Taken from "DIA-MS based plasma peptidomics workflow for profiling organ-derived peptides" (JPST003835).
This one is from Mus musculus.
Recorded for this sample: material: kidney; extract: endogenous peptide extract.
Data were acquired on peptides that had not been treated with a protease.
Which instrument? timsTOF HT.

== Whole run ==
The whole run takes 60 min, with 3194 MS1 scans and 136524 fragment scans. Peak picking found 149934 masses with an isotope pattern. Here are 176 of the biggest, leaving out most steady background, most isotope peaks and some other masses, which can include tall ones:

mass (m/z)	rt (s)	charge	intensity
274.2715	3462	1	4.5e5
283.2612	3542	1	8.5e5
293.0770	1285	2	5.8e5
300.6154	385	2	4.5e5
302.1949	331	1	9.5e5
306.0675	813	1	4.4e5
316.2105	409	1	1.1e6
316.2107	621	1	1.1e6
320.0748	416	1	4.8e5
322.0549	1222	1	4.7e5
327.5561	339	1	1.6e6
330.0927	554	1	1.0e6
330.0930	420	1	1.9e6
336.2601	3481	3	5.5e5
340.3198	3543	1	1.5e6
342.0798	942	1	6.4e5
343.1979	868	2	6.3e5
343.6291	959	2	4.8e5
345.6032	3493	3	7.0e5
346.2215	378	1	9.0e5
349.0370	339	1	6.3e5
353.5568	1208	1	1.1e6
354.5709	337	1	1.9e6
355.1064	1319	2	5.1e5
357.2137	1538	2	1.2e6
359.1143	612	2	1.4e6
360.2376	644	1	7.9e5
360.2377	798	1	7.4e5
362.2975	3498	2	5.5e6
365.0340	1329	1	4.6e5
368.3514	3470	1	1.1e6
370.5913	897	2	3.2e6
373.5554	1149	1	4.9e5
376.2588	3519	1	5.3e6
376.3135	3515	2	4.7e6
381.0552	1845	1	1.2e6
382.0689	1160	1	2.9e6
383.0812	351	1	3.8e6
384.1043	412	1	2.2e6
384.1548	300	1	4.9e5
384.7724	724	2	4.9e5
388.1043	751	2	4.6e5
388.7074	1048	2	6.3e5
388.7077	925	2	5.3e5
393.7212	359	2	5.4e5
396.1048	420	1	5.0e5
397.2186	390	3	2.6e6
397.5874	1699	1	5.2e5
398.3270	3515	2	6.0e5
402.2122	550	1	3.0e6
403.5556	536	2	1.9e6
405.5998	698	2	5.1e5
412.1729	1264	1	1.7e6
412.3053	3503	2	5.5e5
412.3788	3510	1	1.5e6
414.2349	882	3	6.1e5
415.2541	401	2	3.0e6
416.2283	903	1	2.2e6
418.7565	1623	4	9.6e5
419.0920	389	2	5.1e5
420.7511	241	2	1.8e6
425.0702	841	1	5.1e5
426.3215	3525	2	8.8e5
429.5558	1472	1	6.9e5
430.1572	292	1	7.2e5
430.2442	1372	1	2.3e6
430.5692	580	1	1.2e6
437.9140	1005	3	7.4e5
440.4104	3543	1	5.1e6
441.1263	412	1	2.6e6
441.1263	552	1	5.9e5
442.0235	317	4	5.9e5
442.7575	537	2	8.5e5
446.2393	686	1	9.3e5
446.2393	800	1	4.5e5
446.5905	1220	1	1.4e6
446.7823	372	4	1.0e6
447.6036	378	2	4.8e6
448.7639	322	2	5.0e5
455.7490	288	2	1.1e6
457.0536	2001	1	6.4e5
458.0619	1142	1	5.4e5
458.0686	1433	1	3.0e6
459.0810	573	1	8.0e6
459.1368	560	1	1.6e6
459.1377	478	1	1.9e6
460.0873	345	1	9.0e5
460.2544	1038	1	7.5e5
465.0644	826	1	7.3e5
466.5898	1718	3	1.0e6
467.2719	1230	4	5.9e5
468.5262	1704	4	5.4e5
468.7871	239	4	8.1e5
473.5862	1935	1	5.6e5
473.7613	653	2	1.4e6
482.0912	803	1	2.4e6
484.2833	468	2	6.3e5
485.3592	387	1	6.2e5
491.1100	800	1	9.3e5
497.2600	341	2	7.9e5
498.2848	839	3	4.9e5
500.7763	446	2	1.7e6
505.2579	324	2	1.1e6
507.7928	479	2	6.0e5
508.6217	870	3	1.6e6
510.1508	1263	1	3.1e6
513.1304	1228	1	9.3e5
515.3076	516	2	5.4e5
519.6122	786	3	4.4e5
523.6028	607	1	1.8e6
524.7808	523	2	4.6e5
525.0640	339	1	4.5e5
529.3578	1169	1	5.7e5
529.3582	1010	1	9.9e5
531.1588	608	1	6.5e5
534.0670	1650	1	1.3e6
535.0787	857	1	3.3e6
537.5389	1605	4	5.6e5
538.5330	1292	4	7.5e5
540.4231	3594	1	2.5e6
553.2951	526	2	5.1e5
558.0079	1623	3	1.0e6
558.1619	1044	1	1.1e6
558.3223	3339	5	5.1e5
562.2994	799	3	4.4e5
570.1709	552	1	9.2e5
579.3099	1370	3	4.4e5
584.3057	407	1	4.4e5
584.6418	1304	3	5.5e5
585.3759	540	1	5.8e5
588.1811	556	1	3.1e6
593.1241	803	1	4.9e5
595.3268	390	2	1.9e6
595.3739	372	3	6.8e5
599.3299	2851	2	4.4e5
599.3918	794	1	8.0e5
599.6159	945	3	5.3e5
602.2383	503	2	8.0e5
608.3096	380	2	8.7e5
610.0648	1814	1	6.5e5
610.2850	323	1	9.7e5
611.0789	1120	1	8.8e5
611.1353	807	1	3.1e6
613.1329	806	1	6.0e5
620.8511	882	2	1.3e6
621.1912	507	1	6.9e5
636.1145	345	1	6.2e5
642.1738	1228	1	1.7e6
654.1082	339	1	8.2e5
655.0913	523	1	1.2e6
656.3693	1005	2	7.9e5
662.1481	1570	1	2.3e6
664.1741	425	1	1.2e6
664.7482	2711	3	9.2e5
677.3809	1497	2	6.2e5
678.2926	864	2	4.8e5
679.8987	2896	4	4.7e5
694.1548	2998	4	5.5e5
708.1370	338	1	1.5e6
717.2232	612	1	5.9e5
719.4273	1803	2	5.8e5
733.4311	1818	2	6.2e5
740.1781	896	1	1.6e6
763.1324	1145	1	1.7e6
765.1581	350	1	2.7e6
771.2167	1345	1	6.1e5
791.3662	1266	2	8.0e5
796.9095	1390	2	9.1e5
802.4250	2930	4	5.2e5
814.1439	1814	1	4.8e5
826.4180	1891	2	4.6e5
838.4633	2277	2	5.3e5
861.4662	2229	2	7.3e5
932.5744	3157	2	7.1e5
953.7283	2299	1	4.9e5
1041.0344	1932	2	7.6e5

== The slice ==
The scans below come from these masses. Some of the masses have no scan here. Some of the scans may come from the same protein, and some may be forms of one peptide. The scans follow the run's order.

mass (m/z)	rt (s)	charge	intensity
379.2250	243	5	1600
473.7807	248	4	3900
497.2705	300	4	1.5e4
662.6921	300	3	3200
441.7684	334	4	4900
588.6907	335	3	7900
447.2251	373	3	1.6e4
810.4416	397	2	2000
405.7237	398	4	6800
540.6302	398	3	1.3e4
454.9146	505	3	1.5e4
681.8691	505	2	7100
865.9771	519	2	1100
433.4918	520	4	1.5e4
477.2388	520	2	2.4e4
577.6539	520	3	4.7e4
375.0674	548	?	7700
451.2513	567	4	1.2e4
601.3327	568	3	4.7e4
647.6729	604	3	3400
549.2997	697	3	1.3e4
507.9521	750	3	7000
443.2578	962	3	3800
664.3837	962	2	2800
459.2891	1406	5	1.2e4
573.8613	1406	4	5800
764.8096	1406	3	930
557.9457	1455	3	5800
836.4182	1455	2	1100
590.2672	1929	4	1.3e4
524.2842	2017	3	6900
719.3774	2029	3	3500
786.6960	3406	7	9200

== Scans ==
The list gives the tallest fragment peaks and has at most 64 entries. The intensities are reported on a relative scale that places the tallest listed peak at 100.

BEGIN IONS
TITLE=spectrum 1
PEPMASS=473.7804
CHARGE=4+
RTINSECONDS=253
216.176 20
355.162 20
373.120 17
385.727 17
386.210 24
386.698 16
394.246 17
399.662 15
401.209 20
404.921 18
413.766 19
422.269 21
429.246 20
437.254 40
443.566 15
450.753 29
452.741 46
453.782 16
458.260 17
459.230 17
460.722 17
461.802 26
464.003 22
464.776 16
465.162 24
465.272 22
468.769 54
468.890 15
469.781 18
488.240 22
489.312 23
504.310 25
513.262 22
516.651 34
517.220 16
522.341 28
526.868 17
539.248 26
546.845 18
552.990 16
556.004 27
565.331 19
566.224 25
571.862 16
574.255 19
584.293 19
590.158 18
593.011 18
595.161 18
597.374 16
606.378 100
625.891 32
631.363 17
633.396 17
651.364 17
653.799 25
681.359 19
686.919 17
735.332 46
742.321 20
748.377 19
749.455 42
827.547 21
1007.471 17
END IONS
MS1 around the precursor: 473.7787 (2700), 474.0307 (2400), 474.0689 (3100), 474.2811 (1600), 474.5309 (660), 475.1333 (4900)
Ranked matches:
1. PEPAKSAPAPKKGSKKAVT 0.90
Protein: Histone H2B type 1-C/E/G (H2bc4, Q6ZWY9) (or a close relative)
Annotated peaks:
y6 633.396
y10^2 522.341
y12^2 606.378
y15^2 749.455
y17^3 556.004
b7 681.359
y12-18^2 597.374

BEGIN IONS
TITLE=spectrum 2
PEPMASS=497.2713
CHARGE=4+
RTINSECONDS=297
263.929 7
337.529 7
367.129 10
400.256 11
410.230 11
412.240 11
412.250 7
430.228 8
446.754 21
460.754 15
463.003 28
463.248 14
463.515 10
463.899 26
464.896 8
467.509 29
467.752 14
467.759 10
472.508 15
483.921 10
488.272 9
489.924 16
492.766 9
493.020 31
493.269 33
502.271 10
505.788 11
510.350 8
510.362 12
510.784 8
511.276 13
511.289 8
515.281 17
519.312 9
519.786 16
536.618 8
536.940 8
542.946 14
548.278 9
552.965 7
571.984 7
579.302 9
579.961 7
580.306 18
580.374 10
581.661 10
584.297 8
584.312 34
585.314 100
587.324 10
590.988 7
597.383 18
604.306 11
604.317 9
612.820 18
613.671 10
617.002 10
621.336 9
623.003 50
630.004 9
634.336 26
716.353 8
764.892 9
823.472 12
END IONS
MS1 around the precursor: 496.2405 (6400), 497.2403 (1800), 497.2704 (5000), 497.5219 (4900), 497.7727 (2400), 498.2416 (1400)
Ranked matches:
1. PKRKSPENTEGKDGTKLT 0.99
Protein: High mobility group nucleosome-binding domain-containing protein 3 (Hmgn3, Q9DCB1)
Annotated peaks:
y5 519.312
y6 634.336
y8^2 410.230
y13^3 463.899
b4 510.350
b5 597.383
b7 823.472
b7^2 412.240
b9^2 519.786
b10^2 584.312
b11^2 612.820
b13^3 489.924
b16^3 585.314
b17^3 623.003
b8-17^2 460.754
b9-18^2 510.784
b9-17^2 511.276
b11-17^2 604.306
precursor-18^4 492.766
precursor-17^4 493.020
int. GTKL 400.256
precursor-17^4+i 493.269
b9-18^2+i 511.289

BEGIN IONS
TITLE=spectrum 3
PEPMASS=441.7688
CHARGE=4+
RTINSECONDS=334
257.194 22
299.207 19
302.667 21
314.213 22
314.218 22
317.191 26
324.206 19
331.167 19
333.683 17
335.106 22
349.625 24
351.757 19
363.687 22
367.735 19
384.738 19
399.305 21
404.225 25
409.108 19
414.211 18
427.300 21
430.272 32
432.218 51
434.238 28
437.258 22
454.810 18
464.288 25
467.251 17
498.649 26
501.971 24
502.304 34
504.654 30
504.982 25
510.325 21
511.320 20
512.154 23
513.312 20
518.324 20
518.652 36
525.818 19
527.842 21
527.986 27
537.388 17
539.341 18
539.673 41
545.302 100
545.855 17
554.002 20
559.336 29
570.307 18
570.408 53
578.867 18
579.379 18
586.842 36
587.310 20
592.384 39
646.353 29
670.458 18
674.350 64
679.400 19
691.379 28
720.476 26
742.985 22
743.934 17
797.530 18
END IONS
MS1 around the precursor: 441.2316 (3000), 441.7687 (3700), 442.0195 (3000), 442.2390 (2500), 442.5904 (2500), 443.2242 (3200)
Ranked matches:
1. SSRTLEKNKKKGKIF 0.99
Protein: Septin-7 (Septin7, O55131)
Annotated peaks:
y4 464.288
y5 592.384
y6 720.476
y9^2 545.855
b3 331.167
b4 432.218
b5 545.302
b6 674.350
b10^2 586.842
b12^2 679.400
b4-18 414.211
a4 404.225
a6 646.353
precursor-18^4 437.258
int. GKI 299.207
int. KKG 314.218
int. KGKI 427.300

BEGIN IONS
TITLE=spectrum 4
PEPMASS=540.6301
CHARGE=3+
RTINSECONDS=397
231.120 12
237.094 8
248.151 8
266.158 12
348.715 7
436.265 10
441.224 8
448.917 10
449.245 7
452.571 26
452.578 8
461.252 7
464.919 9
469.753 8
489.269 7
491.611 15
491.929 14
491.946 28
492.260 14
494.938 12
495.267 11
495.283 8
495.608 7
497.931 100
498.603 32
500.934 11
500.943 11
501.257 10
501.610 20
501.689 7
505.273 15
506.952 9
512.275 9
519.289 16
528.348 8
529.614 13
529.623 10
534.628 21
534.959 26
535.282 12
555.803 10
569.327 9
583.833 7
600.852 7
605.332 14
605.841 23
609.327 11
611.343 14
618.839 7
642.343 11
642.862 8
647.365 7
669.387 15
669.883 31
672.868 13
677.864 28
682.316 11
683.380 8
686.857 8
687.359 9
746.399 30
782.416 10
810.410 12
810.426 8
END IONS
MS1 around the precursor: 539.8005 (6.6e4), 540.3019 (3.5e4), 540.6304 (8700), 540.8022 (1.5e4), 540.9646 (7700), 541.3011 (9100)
Ranked matches:
1. KHAVSEGTKAVTKYT 0.99
Protein: Histone H2B type 1-C/E/G (H2bc4, Q6ZWY9) (or a close relative)
Annotated peaks:
y4 512.275
y5 611.343
y12^2 642.343
y13^2 677.864
y14^2 746.399
y14^3 497.931
b2 266.158
b4 436.265
b8 810.410
b9^2 469.753
b10^2 505.273
b12^2 605.332
b13^2 669.387
b2-18 248.151
b9-17^2 461.252
a8 782.416
precursor-18^3 534.628
precursor-17^3 534.959

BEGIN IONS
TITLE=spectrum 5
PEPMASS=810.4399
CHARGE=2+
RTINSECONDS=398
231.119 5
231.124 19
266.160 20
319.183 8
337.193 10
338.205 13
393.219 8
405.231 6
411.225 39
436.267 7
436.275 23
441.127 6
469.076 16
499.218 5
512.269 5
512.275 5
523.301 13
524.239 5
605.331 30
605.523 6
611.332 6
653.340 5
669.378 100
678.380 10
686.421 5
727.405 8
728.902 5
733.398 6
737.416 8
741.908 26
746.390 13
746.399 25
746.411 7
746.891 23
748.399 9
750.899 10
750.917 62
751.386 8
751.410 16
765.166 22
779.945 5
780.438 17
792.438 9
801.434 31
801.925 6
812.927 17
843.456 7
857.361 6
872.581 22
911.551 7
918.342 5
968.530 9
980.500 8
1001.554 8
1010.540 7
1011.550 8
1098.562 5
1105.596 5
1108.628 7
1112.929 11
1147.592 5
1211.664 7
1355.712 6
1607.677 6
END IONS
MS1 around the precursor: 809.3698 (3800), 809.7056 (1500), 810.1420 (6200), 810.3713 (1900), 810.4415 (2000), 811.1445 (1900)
The same neutral mass as scan 4, in a different charge state and at about the same time. Shared peaks include that scan's b2, b4, b12^2, b13^2, y4, y5 and y14^2.
Ranked matches:
1. KHAVSEGTKAVTKYT 0.99
Protein: Histone H2B type 1-C/E/G (H2bc4, Q6ZWY9) (or a close relative)
Annotated peaks:
y3 411.225
y4 512.269
y5 611.332
y9 968.530
y14^2 746.390
b2 266.160
b3 337.193
b4 436.267
b5 523.301
b11 1108.628
b12^2 605.331
b13^2 669.378
b14^2 750.917
y3-18 393.219
b3-18 319.183
b14-18^2 741.908
precursor-18^2 801.434
precursor-17^2 801.925
y14^2+i 746.891

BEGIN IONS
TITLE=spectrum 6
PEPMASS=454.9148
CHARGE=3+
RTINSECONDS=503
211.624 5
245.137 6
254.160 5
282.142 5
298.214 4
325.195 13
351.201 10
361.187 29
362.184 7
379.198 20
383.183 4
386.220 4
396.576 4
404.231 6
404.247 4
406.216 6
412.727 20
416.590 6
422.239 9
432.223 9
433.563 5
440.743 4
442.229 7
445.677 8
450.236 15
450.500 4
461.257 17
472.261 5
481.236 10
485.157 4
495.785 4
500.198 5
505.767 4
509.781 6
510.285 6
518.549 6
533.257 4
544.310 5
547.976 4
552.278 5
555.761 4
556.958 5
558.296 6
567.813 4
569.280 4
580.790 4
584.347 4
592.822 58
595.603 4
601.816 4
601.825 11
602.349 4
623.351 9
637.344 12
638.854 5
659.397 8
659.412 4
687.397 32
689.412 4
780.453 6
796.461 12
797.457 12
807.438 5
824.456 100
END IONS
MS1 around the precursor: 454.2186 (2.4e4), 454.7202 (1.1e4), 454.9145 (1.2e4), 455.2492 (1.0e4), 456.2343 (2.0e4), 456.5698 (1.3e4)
Ranked matches:
1. RPAPPPAHPPPSAA 0.99
Protein: Coiled-coil-helix-coiled-coil-helix domain containing 10 (Chchd10, Q7TNL9)
Annotated peaks:
y5 442.229
b2 254.160
b3 325.195
b7 687.397
b8 824.456
b8^2 412.727
b9^2 461.257
b10^2 509.781
b12^2 601.825
b13^2 637.344
b4-18 404.247
b8-17 807.438
b12-18^2 592.822
a7 659.397
a8 796.461
int. PPPS 379.198
int. PPPSA 450.236
b10^2+i 510.285
a8+i 797.457

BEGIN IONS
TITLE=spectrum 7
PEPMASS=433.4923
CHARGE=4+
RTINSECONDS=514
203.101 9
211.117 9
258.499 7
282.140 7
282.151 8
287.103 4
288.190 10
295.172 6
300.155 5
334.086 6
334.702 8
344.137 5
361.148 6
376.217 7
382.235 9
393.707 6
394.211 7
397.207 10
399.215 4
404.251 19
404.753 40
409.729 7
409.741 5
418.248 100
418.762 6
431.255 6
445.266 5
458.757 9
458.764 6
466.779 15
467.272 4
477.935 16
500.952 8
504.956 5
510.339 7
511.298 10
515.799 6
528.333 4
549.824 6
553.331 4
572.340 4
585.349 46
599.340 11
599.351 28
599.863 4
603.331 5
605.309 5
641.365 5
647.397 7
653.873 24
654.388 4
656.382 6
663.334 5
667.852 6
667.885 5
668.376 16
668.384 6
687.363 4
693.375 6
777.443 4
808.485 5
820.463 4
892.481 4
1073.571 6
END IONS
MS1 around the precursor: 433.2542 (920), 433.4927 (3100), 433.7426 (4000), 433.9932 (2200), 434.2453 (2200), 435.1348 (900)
Ranked matches:
1. ARPVSRPAPPPAHPPPS 0.99
Protein: Coiled-coil-helix-coiled-coil-helix domain containing 10 (Chchd10, Q7TNL9)
Annotated peaks:
y2 203.101
y3 300.155
y4 397.207
y6 605.309
b5 511.298
b8^2 418.248
b9^2 466.779
b11^3 376.217
b12^2 599.351
b13^2 667.885
b14^3 477.935
y3-18 282.140
b2-17 211.117
b8-17^2 409.741
b13^2+i 668.384

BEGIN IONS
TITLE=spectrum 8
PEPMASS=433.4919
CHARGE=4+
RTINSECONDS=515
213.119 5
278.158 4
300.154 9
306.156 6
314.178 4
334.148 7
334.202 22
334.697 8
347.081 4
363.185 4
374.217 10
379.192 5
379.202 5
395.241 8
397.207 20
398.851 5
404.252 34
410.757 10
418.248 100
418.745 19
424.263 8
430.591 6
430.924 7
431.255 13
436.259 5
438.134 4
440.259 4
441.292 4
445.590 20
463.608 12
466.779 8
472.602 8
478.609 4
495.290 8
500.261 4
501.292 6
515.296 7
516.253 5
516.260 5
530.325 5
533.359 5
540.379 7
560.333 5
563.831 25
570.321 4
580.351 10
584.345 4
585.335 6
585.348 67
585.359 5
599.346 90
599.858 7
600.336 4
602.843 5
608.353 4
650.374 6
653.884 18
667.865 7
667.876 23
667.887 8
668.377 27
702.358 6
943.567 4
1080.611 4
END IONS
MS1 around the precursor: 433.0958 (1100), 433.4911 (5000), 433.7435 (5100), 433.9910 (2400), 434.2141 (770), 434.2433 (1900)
Same precursor as scan 7 and at about the same time. The peaks in common include scan 7's b8^2, b9^2, b12^2, b13^2, y3 and y4.
Ranked matches:
1. ARPVSRPAPPPAHPPPS 0.99
Protein: Coiled-coil-helix-coiled-coil-helix domain containing 10 (Chchd10, Q7TNL9)
Annotated peaks:
y3 300.154
y4 397.207
y7 702.358
b4 424.263
b6^2 334.202
b8^2 418.248
b9^2 466.779
b10^2 515.296
b11^2 563.831
b12^2 599.346
b13^2 667.876
b13^3 445.590
y4-18 379.202
y5-18 516.253
b6-17 650.374
b7-17^2 374.217
int. PAH 306.156
int. RPVS 440.259
int. PPPAH 500.261
int. PVSRPA 608.353
b13^2+i 668.377

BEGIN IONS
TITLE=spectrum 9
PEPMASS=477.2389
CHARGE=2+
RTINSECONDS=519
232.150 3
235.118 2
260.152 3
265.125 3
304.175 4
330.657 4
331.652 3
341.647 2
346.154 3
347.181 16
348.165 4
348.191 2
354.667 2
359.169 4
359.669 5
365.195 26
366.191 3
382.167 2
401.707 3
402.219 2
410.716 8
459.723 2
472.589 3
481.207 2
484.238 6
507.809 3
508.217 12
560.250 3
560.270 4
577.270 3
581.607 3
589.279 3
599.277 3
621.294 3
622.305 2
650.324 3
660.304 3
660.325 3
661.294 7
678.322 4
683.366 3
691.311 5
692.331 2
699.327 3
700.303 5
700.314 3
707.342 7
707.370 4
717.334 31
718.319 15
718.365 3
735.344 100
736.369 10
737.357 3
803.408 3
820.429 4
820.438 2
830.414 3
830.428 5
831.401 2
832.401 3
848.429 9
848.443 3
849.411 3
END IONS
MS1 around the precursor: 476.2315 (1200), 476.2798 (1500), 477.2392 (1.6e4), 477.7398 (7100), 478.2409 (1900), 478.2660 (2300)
Ranked matches:
1. QVHPDTGIS 0.98
Protein: Histone H2B type 1-C/E/G (H2bc4, Q6ZWY9) (or a close relative)
Annotated peaks:
y6 589.279
b3 365.195
b5 577.270
b6 678.322
b7 735.344
b8 848.429
y7-18^2 354.667
b3-18 347.181
b3-17 348.165
b5-17 560.250
b6-18 660.304
b6-17 661.294
b6-18^2 330.657
b7-18 717.334
b7-17 718.319
b7-18^2 359.169
b8-18 830.414
b8-17 831.401
a6 650.324
a8 820.429
int. HP 235.118
int. PDTGI 484.238

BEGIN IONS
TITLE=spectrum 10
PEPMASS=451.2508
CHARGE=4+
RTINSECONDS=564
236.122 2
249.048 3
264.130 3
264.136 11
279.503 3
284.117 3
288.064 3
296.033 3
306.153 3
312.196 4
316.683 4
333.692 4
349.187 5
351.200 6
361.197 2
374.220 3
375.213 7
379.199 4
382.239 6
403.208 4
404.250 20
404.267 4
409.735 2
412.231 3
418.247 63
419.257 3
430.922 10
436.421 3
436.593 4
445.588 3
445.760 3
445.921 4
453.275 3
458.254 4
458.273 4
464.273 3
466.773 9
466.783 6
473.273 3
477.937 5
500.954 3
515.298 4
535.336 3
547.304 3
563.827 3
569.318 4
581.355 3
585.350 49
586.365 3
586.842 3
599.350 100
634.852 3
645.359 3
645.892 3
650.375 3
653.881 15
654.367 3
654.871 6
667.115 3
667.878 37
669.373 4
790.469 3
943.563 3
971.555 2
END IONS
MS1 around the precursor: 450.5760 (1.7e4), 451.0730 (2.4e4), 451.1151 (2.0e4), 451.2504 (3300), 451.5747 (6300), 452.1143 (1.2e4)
Compared with scan 7, the neutral mass is about 71.03 Da heavier. Shared peaks include scan 7's b8^2, b9^2, b12^2, b13^2 and b14^3.
Ranked matches:
1. ARPVSRPAPPPAHPPPSA 0.90
Protein: Coiled-coil-helix-coiled-coil-helix domain containing 10 (Chchd10, Q7TNL9)
Annotated peaks:
b8^2 418.247
b9^2 466.773
b10^2 515.298
b11^2 563.827
b12^2 599.350
b13^2 667.878
b13^3 445.588
b14^3 477.937
b6-17 650.375
b7-17^2 374.220
b8-17^2 409.735
b9-17^2 458.254
int. PAH 306.153
int. PPPS 379.199
int. PPAH 403.208
int. SRPA 412.231
b13^3+i 445.921

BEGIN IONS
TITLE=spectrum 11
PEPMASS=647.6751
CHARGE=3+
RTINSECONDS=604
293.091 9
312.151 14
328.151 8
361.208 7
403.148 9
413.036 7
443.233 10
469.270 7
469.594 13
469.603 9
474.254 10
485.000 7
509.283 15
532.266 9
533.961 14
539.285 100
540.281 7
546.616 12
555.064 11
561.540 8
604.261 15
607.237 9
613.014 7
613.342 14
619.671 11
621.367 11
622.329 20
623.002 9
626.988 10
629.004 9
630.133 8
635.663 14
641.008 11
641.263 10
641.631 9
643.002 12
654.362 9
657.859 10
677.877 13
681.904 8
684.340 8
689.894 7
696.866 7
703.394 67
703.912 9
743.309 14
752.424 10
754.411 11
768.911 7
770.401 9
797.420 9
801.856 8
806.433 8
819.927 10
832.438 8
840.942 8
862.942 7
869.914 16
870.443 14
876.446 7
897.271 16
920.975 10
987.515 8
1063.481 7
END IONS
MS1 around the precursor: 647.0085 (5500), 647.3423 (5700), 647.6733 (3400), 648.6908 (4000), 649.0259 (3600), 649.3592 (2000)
Ranked matches: unknown

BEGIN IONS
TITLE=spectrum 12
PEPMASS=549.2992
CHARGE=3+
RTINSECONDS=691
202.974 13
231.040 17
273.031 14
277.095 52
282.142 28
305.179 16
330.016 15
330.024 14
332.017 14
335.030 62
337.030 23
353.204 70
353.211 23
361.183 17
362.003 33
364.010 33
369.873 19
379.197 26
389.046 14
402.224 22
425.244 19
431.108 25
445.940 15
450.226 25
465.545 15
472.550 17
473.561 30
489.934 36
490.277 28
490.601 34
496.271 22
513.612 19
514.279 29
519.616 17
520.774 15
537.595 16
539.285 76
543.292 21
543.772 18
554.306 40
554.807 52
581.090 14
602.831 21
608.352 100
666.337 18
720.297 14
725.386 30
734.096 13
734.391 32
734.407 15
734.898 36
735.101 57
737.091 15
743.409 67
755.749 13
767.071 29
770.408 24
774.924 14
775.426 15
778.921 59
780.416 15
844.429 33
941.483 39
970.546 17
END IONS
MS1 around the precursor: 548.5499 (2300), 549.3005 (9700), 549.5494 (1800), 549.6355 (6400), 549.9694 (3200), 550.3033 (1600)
Against scan 6, the neutral mass is about 283.15 Da heavier. Moved by the same mass, divided by the ion's charge: scan 6's b3 to 608.352 (b6 here), b7 to 970.546 (b10 here), b8^2 to 554.306 (b11^2 here), b9^2 to 602.831 (b12^2 here), b12^2 to 743.409 (b15^2 here).
Ranked matches:
1. PVSRPAPPPAHPPPSAA 0.99
Protein: Coiled-coil-helix-coiled-coil-helix domain containing 10 (Chchd10, Q7TNL9)
Annotated peaks:
y6 539.285
y9 844.429
y10 941.483
y15^2 725.386
y16^2 774.924
b6 608.352
b7^2 353.204
b10 970.546
b11^2 554.306
b12^2 602.831
b15^2 743.409
b16^2 778.921
b15-18^2 734.391
b15-17^2 734.898
b16-17^2 770.408
precursor-18^3 543.292
int. PPPS 379.197
b11^2+i 554.807
y16^2+i 775.426

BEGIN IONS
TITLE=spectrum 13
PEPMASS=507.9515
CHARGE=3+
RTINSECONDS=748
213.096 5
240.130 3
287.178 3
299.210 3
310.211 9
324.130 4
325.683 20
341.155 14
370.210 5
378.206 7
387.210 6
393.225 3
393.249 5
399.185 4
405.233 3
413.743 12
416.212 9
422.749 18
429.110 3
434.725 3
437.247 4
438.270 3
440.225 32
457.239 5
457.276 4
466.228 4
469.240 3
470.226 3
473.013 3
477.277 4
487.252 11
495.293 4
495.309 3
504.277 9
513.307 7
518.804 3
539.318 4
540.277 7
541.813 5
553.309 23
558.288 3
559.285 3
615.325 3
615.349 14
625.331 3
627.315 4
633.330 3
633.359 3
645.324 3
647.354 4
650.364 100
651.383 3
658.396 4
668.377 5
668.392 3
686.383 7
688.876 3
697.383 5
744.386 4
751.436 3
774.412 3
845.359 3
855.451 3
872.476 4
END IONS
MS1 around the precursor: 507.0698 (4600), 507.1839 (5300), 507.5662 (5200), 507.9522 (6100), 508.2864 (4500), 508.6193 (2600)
Ranked matches:
1. KTADAKASVPLVQGH 0.99
Protein: Pyridoxal phosphate homeostasis protein (Plpbp, Q9Z2Y8)
Annotated peaks:
y2 213.096
y3 341.155
y4 440.225
y5 553.309
y6 650.364
y6^2 325.683
y14^2 697.383
b4 416.212
b5 487.252
b6 615.349
b7 686.383
b8^2 387.210
b9 872.476
b11^2 541.813
y3-17 324.130
y6-17 633.330
b4-17 399.185
b5-18 469.240
b5-17 470.226
b7-18 668.377
b8-18^2 378.206
b9-17 855.451
int. VPL 310.211
int. PLVQ 438.270
int. PLVQG 495.293

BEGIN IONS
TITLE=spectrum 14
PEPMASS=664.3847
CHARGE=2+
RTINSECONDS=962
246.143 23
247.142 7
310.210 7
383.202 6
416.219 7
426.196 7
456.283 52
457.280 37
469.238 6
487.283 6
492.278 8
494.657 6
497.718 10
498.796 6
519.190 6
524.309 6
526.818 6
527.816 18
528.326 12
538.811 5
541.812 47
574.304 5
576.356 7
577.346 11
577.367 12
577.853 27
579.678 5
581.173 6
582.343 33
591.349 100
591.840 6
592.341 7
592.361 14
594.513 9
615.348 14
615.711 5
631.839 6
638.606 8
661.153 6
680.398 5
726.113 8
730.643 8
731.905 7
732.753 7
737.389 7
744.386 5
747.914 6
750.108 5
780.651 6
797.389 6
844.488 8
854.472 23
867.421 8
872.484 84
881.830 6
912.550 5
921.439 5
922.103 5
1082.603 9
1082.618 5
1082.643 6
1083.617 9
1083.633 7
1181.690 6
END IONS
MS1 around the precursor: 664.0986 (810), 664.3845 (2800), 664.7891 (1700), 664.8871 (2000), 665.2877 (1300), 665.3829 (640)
Compared with scan 13, this peptide measures about 194.08 Da lighter. The peaks in common include scan 13's b4, b6, b9 and b11^2. Moved by the same mass: scan 13's y4 to 246.143 (y2 here), y6 to 456.283 (y4 here).
Ranked matches:
1. KTADAKASVPLVQ 0.90
Protein: Pyridoxal phosphate homeostasis protein (Plpbp, Q9Z2Y8)
Annotated peaks:
y2 246.143
y4 456.283
y9 912.550
b4 416.219
b6 615.348
b9 872.484
b11 1082.618
b11^2 541.812
b12 1181.690
b12^2 591.349
b5-18 469.238
b9-18 854.472
b12-18^2 582.343
a9 844.488

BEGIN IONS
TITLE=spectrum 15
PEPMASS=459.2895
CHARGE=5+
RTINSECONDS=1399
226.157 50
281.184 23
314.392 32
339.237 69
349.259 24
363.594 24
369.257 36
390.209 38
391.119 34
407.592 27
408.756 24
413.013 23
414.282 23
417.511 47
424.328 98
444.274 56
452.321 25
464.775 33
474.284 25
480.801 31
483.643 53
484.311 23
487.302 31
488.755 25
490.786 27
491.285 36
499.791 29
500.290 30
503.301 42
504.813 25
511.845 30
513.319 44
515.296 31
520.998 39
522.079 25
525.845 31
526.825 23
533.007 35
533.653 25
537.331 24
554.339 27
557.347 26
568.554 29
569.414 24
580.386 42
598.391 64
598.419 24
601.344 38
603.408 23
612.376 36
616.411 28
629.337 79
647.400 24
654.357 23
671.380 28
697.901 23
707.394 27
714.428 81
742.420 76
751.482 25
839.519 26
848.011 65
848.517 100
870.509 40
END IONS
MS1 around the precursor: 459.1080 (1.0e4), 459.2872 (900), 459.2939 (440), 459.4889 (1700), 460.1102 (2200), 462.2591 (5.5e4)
Ranked matches:
1. AIRSSNLKQLKKVEVPKLLQ 0.90
Protein: Leiomodin-1 (Lmod1, Q8BVA4)
Annotated peaks:
y5 598.391
b5 515.296
b6 629.337
b7 742.420
b8 870.509
b9^2 499.791
b15^2 848.011
y4-17 484.311
b9-18^2 490.786
a5 487.302
a6 601.344
a7 714.428
int. PKL 339.237
int. PKLL 452.321
b9^2+i 500.290
b15^2+i 848.517

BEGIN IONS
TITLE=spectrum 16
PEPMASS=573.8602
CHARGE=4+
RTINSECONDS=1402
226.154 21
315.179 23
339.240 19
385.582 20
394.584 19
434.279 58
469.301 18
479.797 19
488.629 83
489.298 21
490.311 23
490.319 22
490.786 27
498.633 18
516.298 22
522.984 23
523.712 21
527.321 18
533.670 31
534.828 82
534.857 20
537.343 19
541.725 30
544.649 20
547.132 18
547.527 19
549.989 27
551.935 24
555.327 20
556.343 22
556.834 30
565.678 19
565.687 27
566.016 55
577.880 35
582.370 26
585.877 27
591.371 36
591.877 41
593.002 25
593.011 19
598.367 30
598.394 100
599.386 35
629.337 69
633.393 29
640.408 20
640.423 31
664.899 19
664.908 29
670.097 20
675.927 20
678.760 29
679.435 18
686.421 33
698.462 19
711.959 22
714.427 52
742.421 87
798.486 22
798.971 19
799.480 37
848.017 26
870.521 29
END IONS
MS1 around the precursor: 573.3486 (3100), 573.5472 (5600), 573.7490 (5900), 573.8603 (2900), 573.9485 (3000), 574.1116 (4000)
Same neutral mass as scan 15, in a different charge state and at about the same time. Recurring here: that scan's b6, b7, b8, b15^2 and y5.
Ranked matches:
1. AIRSSNLKQLKKVEVPKLLQ 0.90
Protein: Leiomodin-1 (Lmod1, Q8BVA4)
Annotated peaks:
y5 598.394
y12^2 711.959
b6 629.337
b7 742.421
b8 870.521
b10^2 556.343
b14^2 798.486
b15^2 848.017
b15^3 565.678
y10-18^2 582.370
b9-18^2 490.786
b12-17^2 675.927
a7 714.427
int. PKL 339.240

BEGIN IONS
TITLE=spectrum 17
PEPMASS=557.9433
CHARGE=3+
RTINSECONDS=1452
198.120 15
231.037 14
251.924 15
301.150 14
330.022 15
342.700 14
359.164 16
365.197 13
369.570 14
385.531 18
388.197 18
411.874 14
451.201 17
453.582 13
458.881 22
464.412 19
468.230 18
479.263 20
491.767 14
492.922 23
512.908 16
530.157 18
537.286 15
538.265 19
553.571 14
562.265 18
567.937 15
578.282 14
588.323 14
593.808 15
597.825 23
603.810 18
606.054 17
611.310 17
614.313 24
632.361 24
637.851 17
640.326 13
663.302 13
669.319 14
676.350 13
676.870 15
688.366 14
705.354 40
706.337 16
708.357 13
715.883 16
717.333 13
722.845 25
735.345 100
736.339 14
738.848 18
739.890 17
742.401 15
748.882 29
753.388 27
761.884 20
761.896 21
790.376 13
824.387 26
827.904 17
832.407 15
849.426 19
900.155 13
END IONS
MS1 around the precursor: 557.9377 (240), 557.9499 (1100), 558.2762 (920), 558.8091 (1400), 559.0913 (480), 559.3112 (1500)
Ranked matches:
1. QVHPDTGISSKAMGIM 0.99
Protein: Histone H2B type 1-C/E/G (H2bc4, Q6ZWY9) (or a close relative)
Annotated peaks:
y4 451.201
y8 824.387
y14^2 722.845
b7 735.345
b9^2 468.230
b12^2 611.310
b15^2 761.884
b7-18 717.333
b7-18^2 359.164
int. KAMG 388.197

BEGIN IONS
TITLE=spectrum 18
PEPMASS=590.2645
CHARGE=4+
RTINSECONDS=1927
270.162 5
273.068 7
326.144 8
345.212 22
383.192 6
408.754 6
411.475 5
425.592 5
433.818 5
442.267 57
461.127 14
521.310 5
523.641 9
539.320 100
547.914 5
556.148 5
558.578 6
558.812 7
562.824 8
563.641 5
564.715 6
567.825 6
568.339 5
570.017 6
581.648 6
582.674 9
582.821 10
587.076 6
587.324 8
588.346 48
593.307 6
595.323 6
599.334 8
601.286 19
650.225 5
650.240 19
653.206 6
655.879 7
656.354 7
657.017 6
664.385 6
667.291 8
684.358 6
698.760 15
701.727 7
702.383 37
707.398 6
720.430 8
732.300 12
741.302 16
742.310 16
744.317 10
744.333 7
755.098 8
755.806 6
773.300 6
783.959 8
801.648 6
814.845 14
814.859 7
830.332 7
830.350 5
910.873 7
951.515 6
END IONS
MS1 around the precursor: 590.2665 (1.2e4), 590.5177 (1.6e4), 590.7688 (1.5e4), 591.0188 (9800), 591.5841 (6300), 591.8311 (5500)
Ranked matches: unidentified

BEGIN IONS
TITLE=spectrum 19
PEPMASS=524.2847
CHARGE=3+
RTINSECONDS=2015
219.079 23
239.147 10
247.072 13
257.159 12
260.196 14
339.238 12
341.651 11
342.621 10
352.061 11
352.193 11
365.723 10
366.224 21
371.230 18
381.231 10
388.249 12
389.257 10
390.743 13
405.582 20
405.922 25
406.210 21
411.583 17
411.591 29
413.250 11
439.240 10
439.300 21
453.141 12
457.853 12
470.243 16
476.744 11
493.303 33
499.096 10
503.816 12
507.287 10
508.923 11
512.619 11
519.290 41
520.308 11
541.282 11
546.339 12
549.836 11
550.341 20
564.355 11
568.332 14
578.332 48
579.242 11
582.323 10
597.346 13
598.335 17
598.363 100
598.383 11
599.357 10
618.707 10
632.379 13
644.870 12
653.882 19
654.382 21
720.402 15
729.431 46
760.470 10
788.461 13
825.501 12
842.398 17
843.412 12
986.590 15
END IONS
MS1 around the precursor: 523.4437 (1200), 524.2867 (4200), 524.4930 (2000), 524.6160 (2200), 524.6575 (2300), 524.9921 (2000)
Ranked matches:
1. DMEPLKGAPLMQKI 0.99
Protein: Catenin delta-1 (Ctnnd1, P30999)
Annotated peaks:
y2 260.196
y3 388.249
y4 519.290
y5 632.379
y6 729.431
y9^2 493.303
y10^2 549.836
y11^2 598.363
b2 247.072
b8 842.398
b9^2 470.243
y3-17 371.230
y12-18^2 653.882
y12-17^2 654.382
a2 219.079
int. KGA 257.159
int. PLK 339.238
int. PLMQK 598.335

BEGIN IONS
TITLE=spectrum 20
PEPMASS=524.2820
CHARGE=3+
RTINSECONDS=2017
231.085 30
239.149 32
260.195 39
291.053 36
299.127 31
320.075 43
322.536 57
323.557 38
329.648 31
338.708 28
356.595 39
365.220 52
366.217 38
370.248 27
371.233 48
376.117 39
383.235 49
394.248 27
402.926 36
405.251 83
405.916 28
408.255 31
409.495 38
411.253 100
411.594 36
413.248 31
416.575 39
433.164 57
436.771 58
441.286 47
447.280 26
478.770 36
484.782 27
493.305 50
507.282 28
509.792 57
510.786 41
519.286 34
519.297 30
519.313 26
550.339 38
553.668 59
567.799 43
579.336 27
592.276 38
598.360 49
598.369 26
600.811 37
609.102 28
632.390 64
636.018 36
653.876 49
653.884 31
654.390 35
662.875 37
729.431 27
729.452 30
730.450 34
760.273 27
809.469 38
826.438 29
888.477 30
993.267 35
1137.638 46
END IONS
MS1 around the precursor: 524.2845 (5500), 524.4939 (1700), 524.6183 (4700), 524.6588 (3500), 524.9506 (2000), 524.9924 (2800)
The same precursor as scan 19 and at about the same time. Shared peaks include scan 19's y2, y4, y5, y6, y9^2 and y11^2.
Ranked matches:
1. DMEPLKGAPLMQKI 0.99
Protein: Catenin delta-1 (Ctnnd1, P30999)
Annotated peaks:
y2 260.195
y4 519.297
y5 632.390
y6 729.431
y6^2 365.220
y9^2 493.305
y11^2 598.369
y12^2 662.875
b3 376.117
y3-17 371.233
y9-17^2 484.782
y12-18^2 653.884
y12-18^2+i 654.390

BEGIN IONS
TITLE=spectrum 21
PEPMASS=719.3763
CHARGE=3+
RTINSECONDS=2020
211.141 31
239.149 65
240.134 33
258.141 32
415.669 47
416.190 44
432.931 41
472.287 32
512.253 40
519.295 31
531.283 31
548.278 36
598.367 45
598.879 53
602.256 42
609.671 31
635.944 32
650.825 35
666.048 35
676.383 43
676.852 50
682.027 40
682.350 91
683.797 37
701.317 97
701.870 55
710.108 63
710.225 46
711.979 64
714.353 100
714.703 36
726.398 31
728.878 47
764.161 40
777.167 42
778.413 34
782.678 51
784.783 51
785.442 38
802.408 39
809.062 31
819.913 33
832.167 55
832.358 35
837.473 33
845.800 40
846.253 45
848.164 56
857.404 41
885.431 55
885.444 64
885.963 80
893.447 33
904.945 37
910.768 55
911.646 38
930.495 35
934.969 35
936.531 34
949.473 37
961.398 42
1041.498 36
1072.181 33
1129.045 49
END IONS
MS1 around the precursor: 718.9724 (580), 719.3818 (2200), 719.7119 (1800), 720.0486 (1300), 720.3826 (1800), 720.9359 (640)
Against scan 19, the neutral mass is about 585.27 Da heavier. The peaks in common include scan 19's y4 and y11^2. Shifted by that mass: that scan's b2 to 832.358 (b8 here).
Ranked matches:
1. RSGDLGDMEPLKGAPLMQKI 0.90
Protein: Catenin delta-1 (Ctnnd1, P30999)
Annotated peaks:
y4 519.295
y11^2 598.367
b4 416.190
b7 701.317
b8 832.358
b9 961.398
b14^2 714.353
b5-17 512.253

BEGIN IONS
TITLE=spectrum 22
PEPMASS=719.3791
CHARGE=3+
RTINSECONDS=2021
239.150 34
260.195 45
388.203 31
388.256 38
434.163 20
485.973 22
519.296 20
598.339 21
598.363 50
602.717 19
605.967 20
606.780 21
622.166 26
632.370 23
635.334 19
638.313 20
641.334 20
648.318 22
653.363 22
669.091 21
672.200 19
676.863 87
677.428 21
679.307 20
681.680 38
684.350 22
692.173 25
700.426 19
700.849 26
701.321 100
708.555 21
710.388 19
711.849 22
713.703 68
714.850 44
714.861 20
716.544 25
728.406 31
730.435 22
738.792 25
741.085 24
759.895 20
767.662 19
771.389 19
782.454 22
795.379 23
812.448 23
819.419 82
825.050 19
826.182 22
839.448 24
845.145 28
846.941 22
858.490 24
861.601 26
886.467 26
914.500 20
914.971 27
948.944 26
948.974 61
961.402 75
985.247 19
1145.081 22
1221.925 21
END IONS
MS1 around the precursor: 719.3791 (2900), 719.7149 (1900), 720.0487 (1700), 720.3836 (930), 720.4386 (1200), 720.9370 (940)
The same precursor as scan 21 and at about the same time. Recurring here: that scan's b7, b9, y4 and y11^2.
Ranked matches:
1. RSGDLGDMEPLKGAPLMQKI 0.90
Protein: Catenin delta-1 (Ctnnd1, P30999)
Annotated peaks:
y2 260.195
y3 388.256
y4 519.296
y11^2 598.363
y13^2 728.406
b7 701.321
b9 961.402
b16^2 819.419
b18^2 948.974
precursor-17^3 713.703
int. MQK 388.203
int. PLMQK 598.339

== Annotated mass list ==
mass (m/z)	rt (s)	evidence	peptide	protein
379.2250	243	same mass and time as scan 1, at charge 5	PEPAKSAPAPKKGSKKAVT	H2bc4 (or a close relative)
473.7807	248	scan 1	PEPAKSAPAPKKGSKKAVT	H2bc4 (or a close relative)
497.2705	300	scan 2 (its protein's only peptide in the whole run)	PKRKSPENTEGKDGTKLT	Hmgn3 (rests on one peptide)
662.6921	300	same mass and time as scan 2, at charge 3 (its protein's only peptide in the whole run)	PKRKSPENTEGKDGTKLT	Hmgn3 (rests on one peptide)
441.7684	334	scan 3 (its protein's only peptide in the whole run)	SSRTLEKNKKKGKIF	Septin7 (rests on one peptide)
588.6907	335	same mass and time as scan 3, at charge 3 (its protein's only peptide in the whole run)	SSRTLEKNKKKGKIF	Septin7 (rests on one peptide)
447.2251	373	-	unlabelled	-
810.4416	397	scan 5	KHAVSEGTKAVTKYT	H2bc4 (or a close relative)
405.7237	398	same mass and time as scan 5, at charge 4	KHAVSEGTKAVTKYT	H2bc4 (or a close relative)
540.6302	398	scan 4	KHAVSEGTKAVTKYT	H2bc4 (or a close relative)
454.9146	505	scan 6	RPAPPPAHPPPSAA	Chchd10
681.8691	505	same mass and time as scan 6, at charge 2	RPAPPPAHPPPSAA	Chchd10
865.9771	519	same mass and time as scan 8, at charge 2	ARPVSRPAPPPAHPPPS	Chchd10
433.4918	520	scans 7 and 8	ARPVSRPAPPPAHPPPS	Chchd10
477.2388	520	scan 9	QVHPDTGIS	H2bc4 (or a close relative)
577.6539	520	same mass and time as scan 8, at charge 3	ARPVSRPAPPPAHPPPS	Chchd10
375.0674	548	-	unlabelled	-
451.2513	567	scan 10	ARPVSRPAPPPAHPPPSA	Chchd10
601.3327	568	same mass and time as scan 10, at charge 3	ARPVSRPAPPPAHPPPSA	Chchd10
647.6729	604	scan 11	unlabelled	-
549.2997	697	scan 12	PVSRPAPPPAHPPPSAA	Chchd10
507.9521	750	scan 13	KTADAKASVPLVQGH	Plpbp
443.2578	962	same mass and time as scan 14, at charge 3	KTADAKASVPLVQ	Plpbp
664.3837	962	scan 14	KTADAKASVPLVQ	Plpbp
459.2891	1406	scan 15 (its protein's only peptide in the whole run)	AIRSSNLKQLKKVEVPKLLQ	Lmod1 (rests on one peptide)
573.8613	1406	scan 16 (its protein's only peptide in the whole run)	AIRSSNLKQLKKVEVPKLLQ	Lmod1 (rests on one peptide)
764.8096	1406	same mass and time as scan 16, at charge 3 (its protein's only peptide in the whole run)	AIRSSNLKQLKKVEVPKLLQ	Lmod1 (rests on one peptide)
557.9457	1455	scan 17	QVHPDTGISSKAMGIM	H2bc4 (or a close relative)
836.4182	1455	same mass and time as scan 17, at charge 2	QVHPDTGISSKAMGIM	H2bc4 (or a close relative)
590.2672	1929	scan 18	unlabelled	-
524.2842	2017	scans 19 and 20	DMEPLKGAPLMQKI	Ctnnd1
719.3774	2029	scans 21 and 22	RSGDLGDMEPLKGAPLMQKI	Ctnnd1
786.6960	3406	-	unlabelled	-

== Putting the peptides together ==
- Scans 1, 4, 5, 9 and 17: 4 peptides of Histone H2B type 1-C/E/G (H2bc4, Q6ZWY9). These scans cover residues 2-20, 48-63 and 109-123 of its 126 residues. Each could also come from a close relative.
- Scans 6, 7, 8, 10 and 12: 4 peptides of Coiled-coil-helix-coiled-coil-helix domain containing 10 (Chchd10, Q7TNL9). These scans cover residues 10-28 of its 138 residues.
- Scans 13 and 14: 2 peptides of Pyridoxal phosphate homeostasis protein (Plpbp, Q9Z2Y8). These scans cover residues 260-274 of its 274 residues.
- Scans 19, 20, 21 and 22: 2 peptides of Catenin delta-1 (Ctnnd1, P30999). These scans cover residues 919-938 of its 938 residues.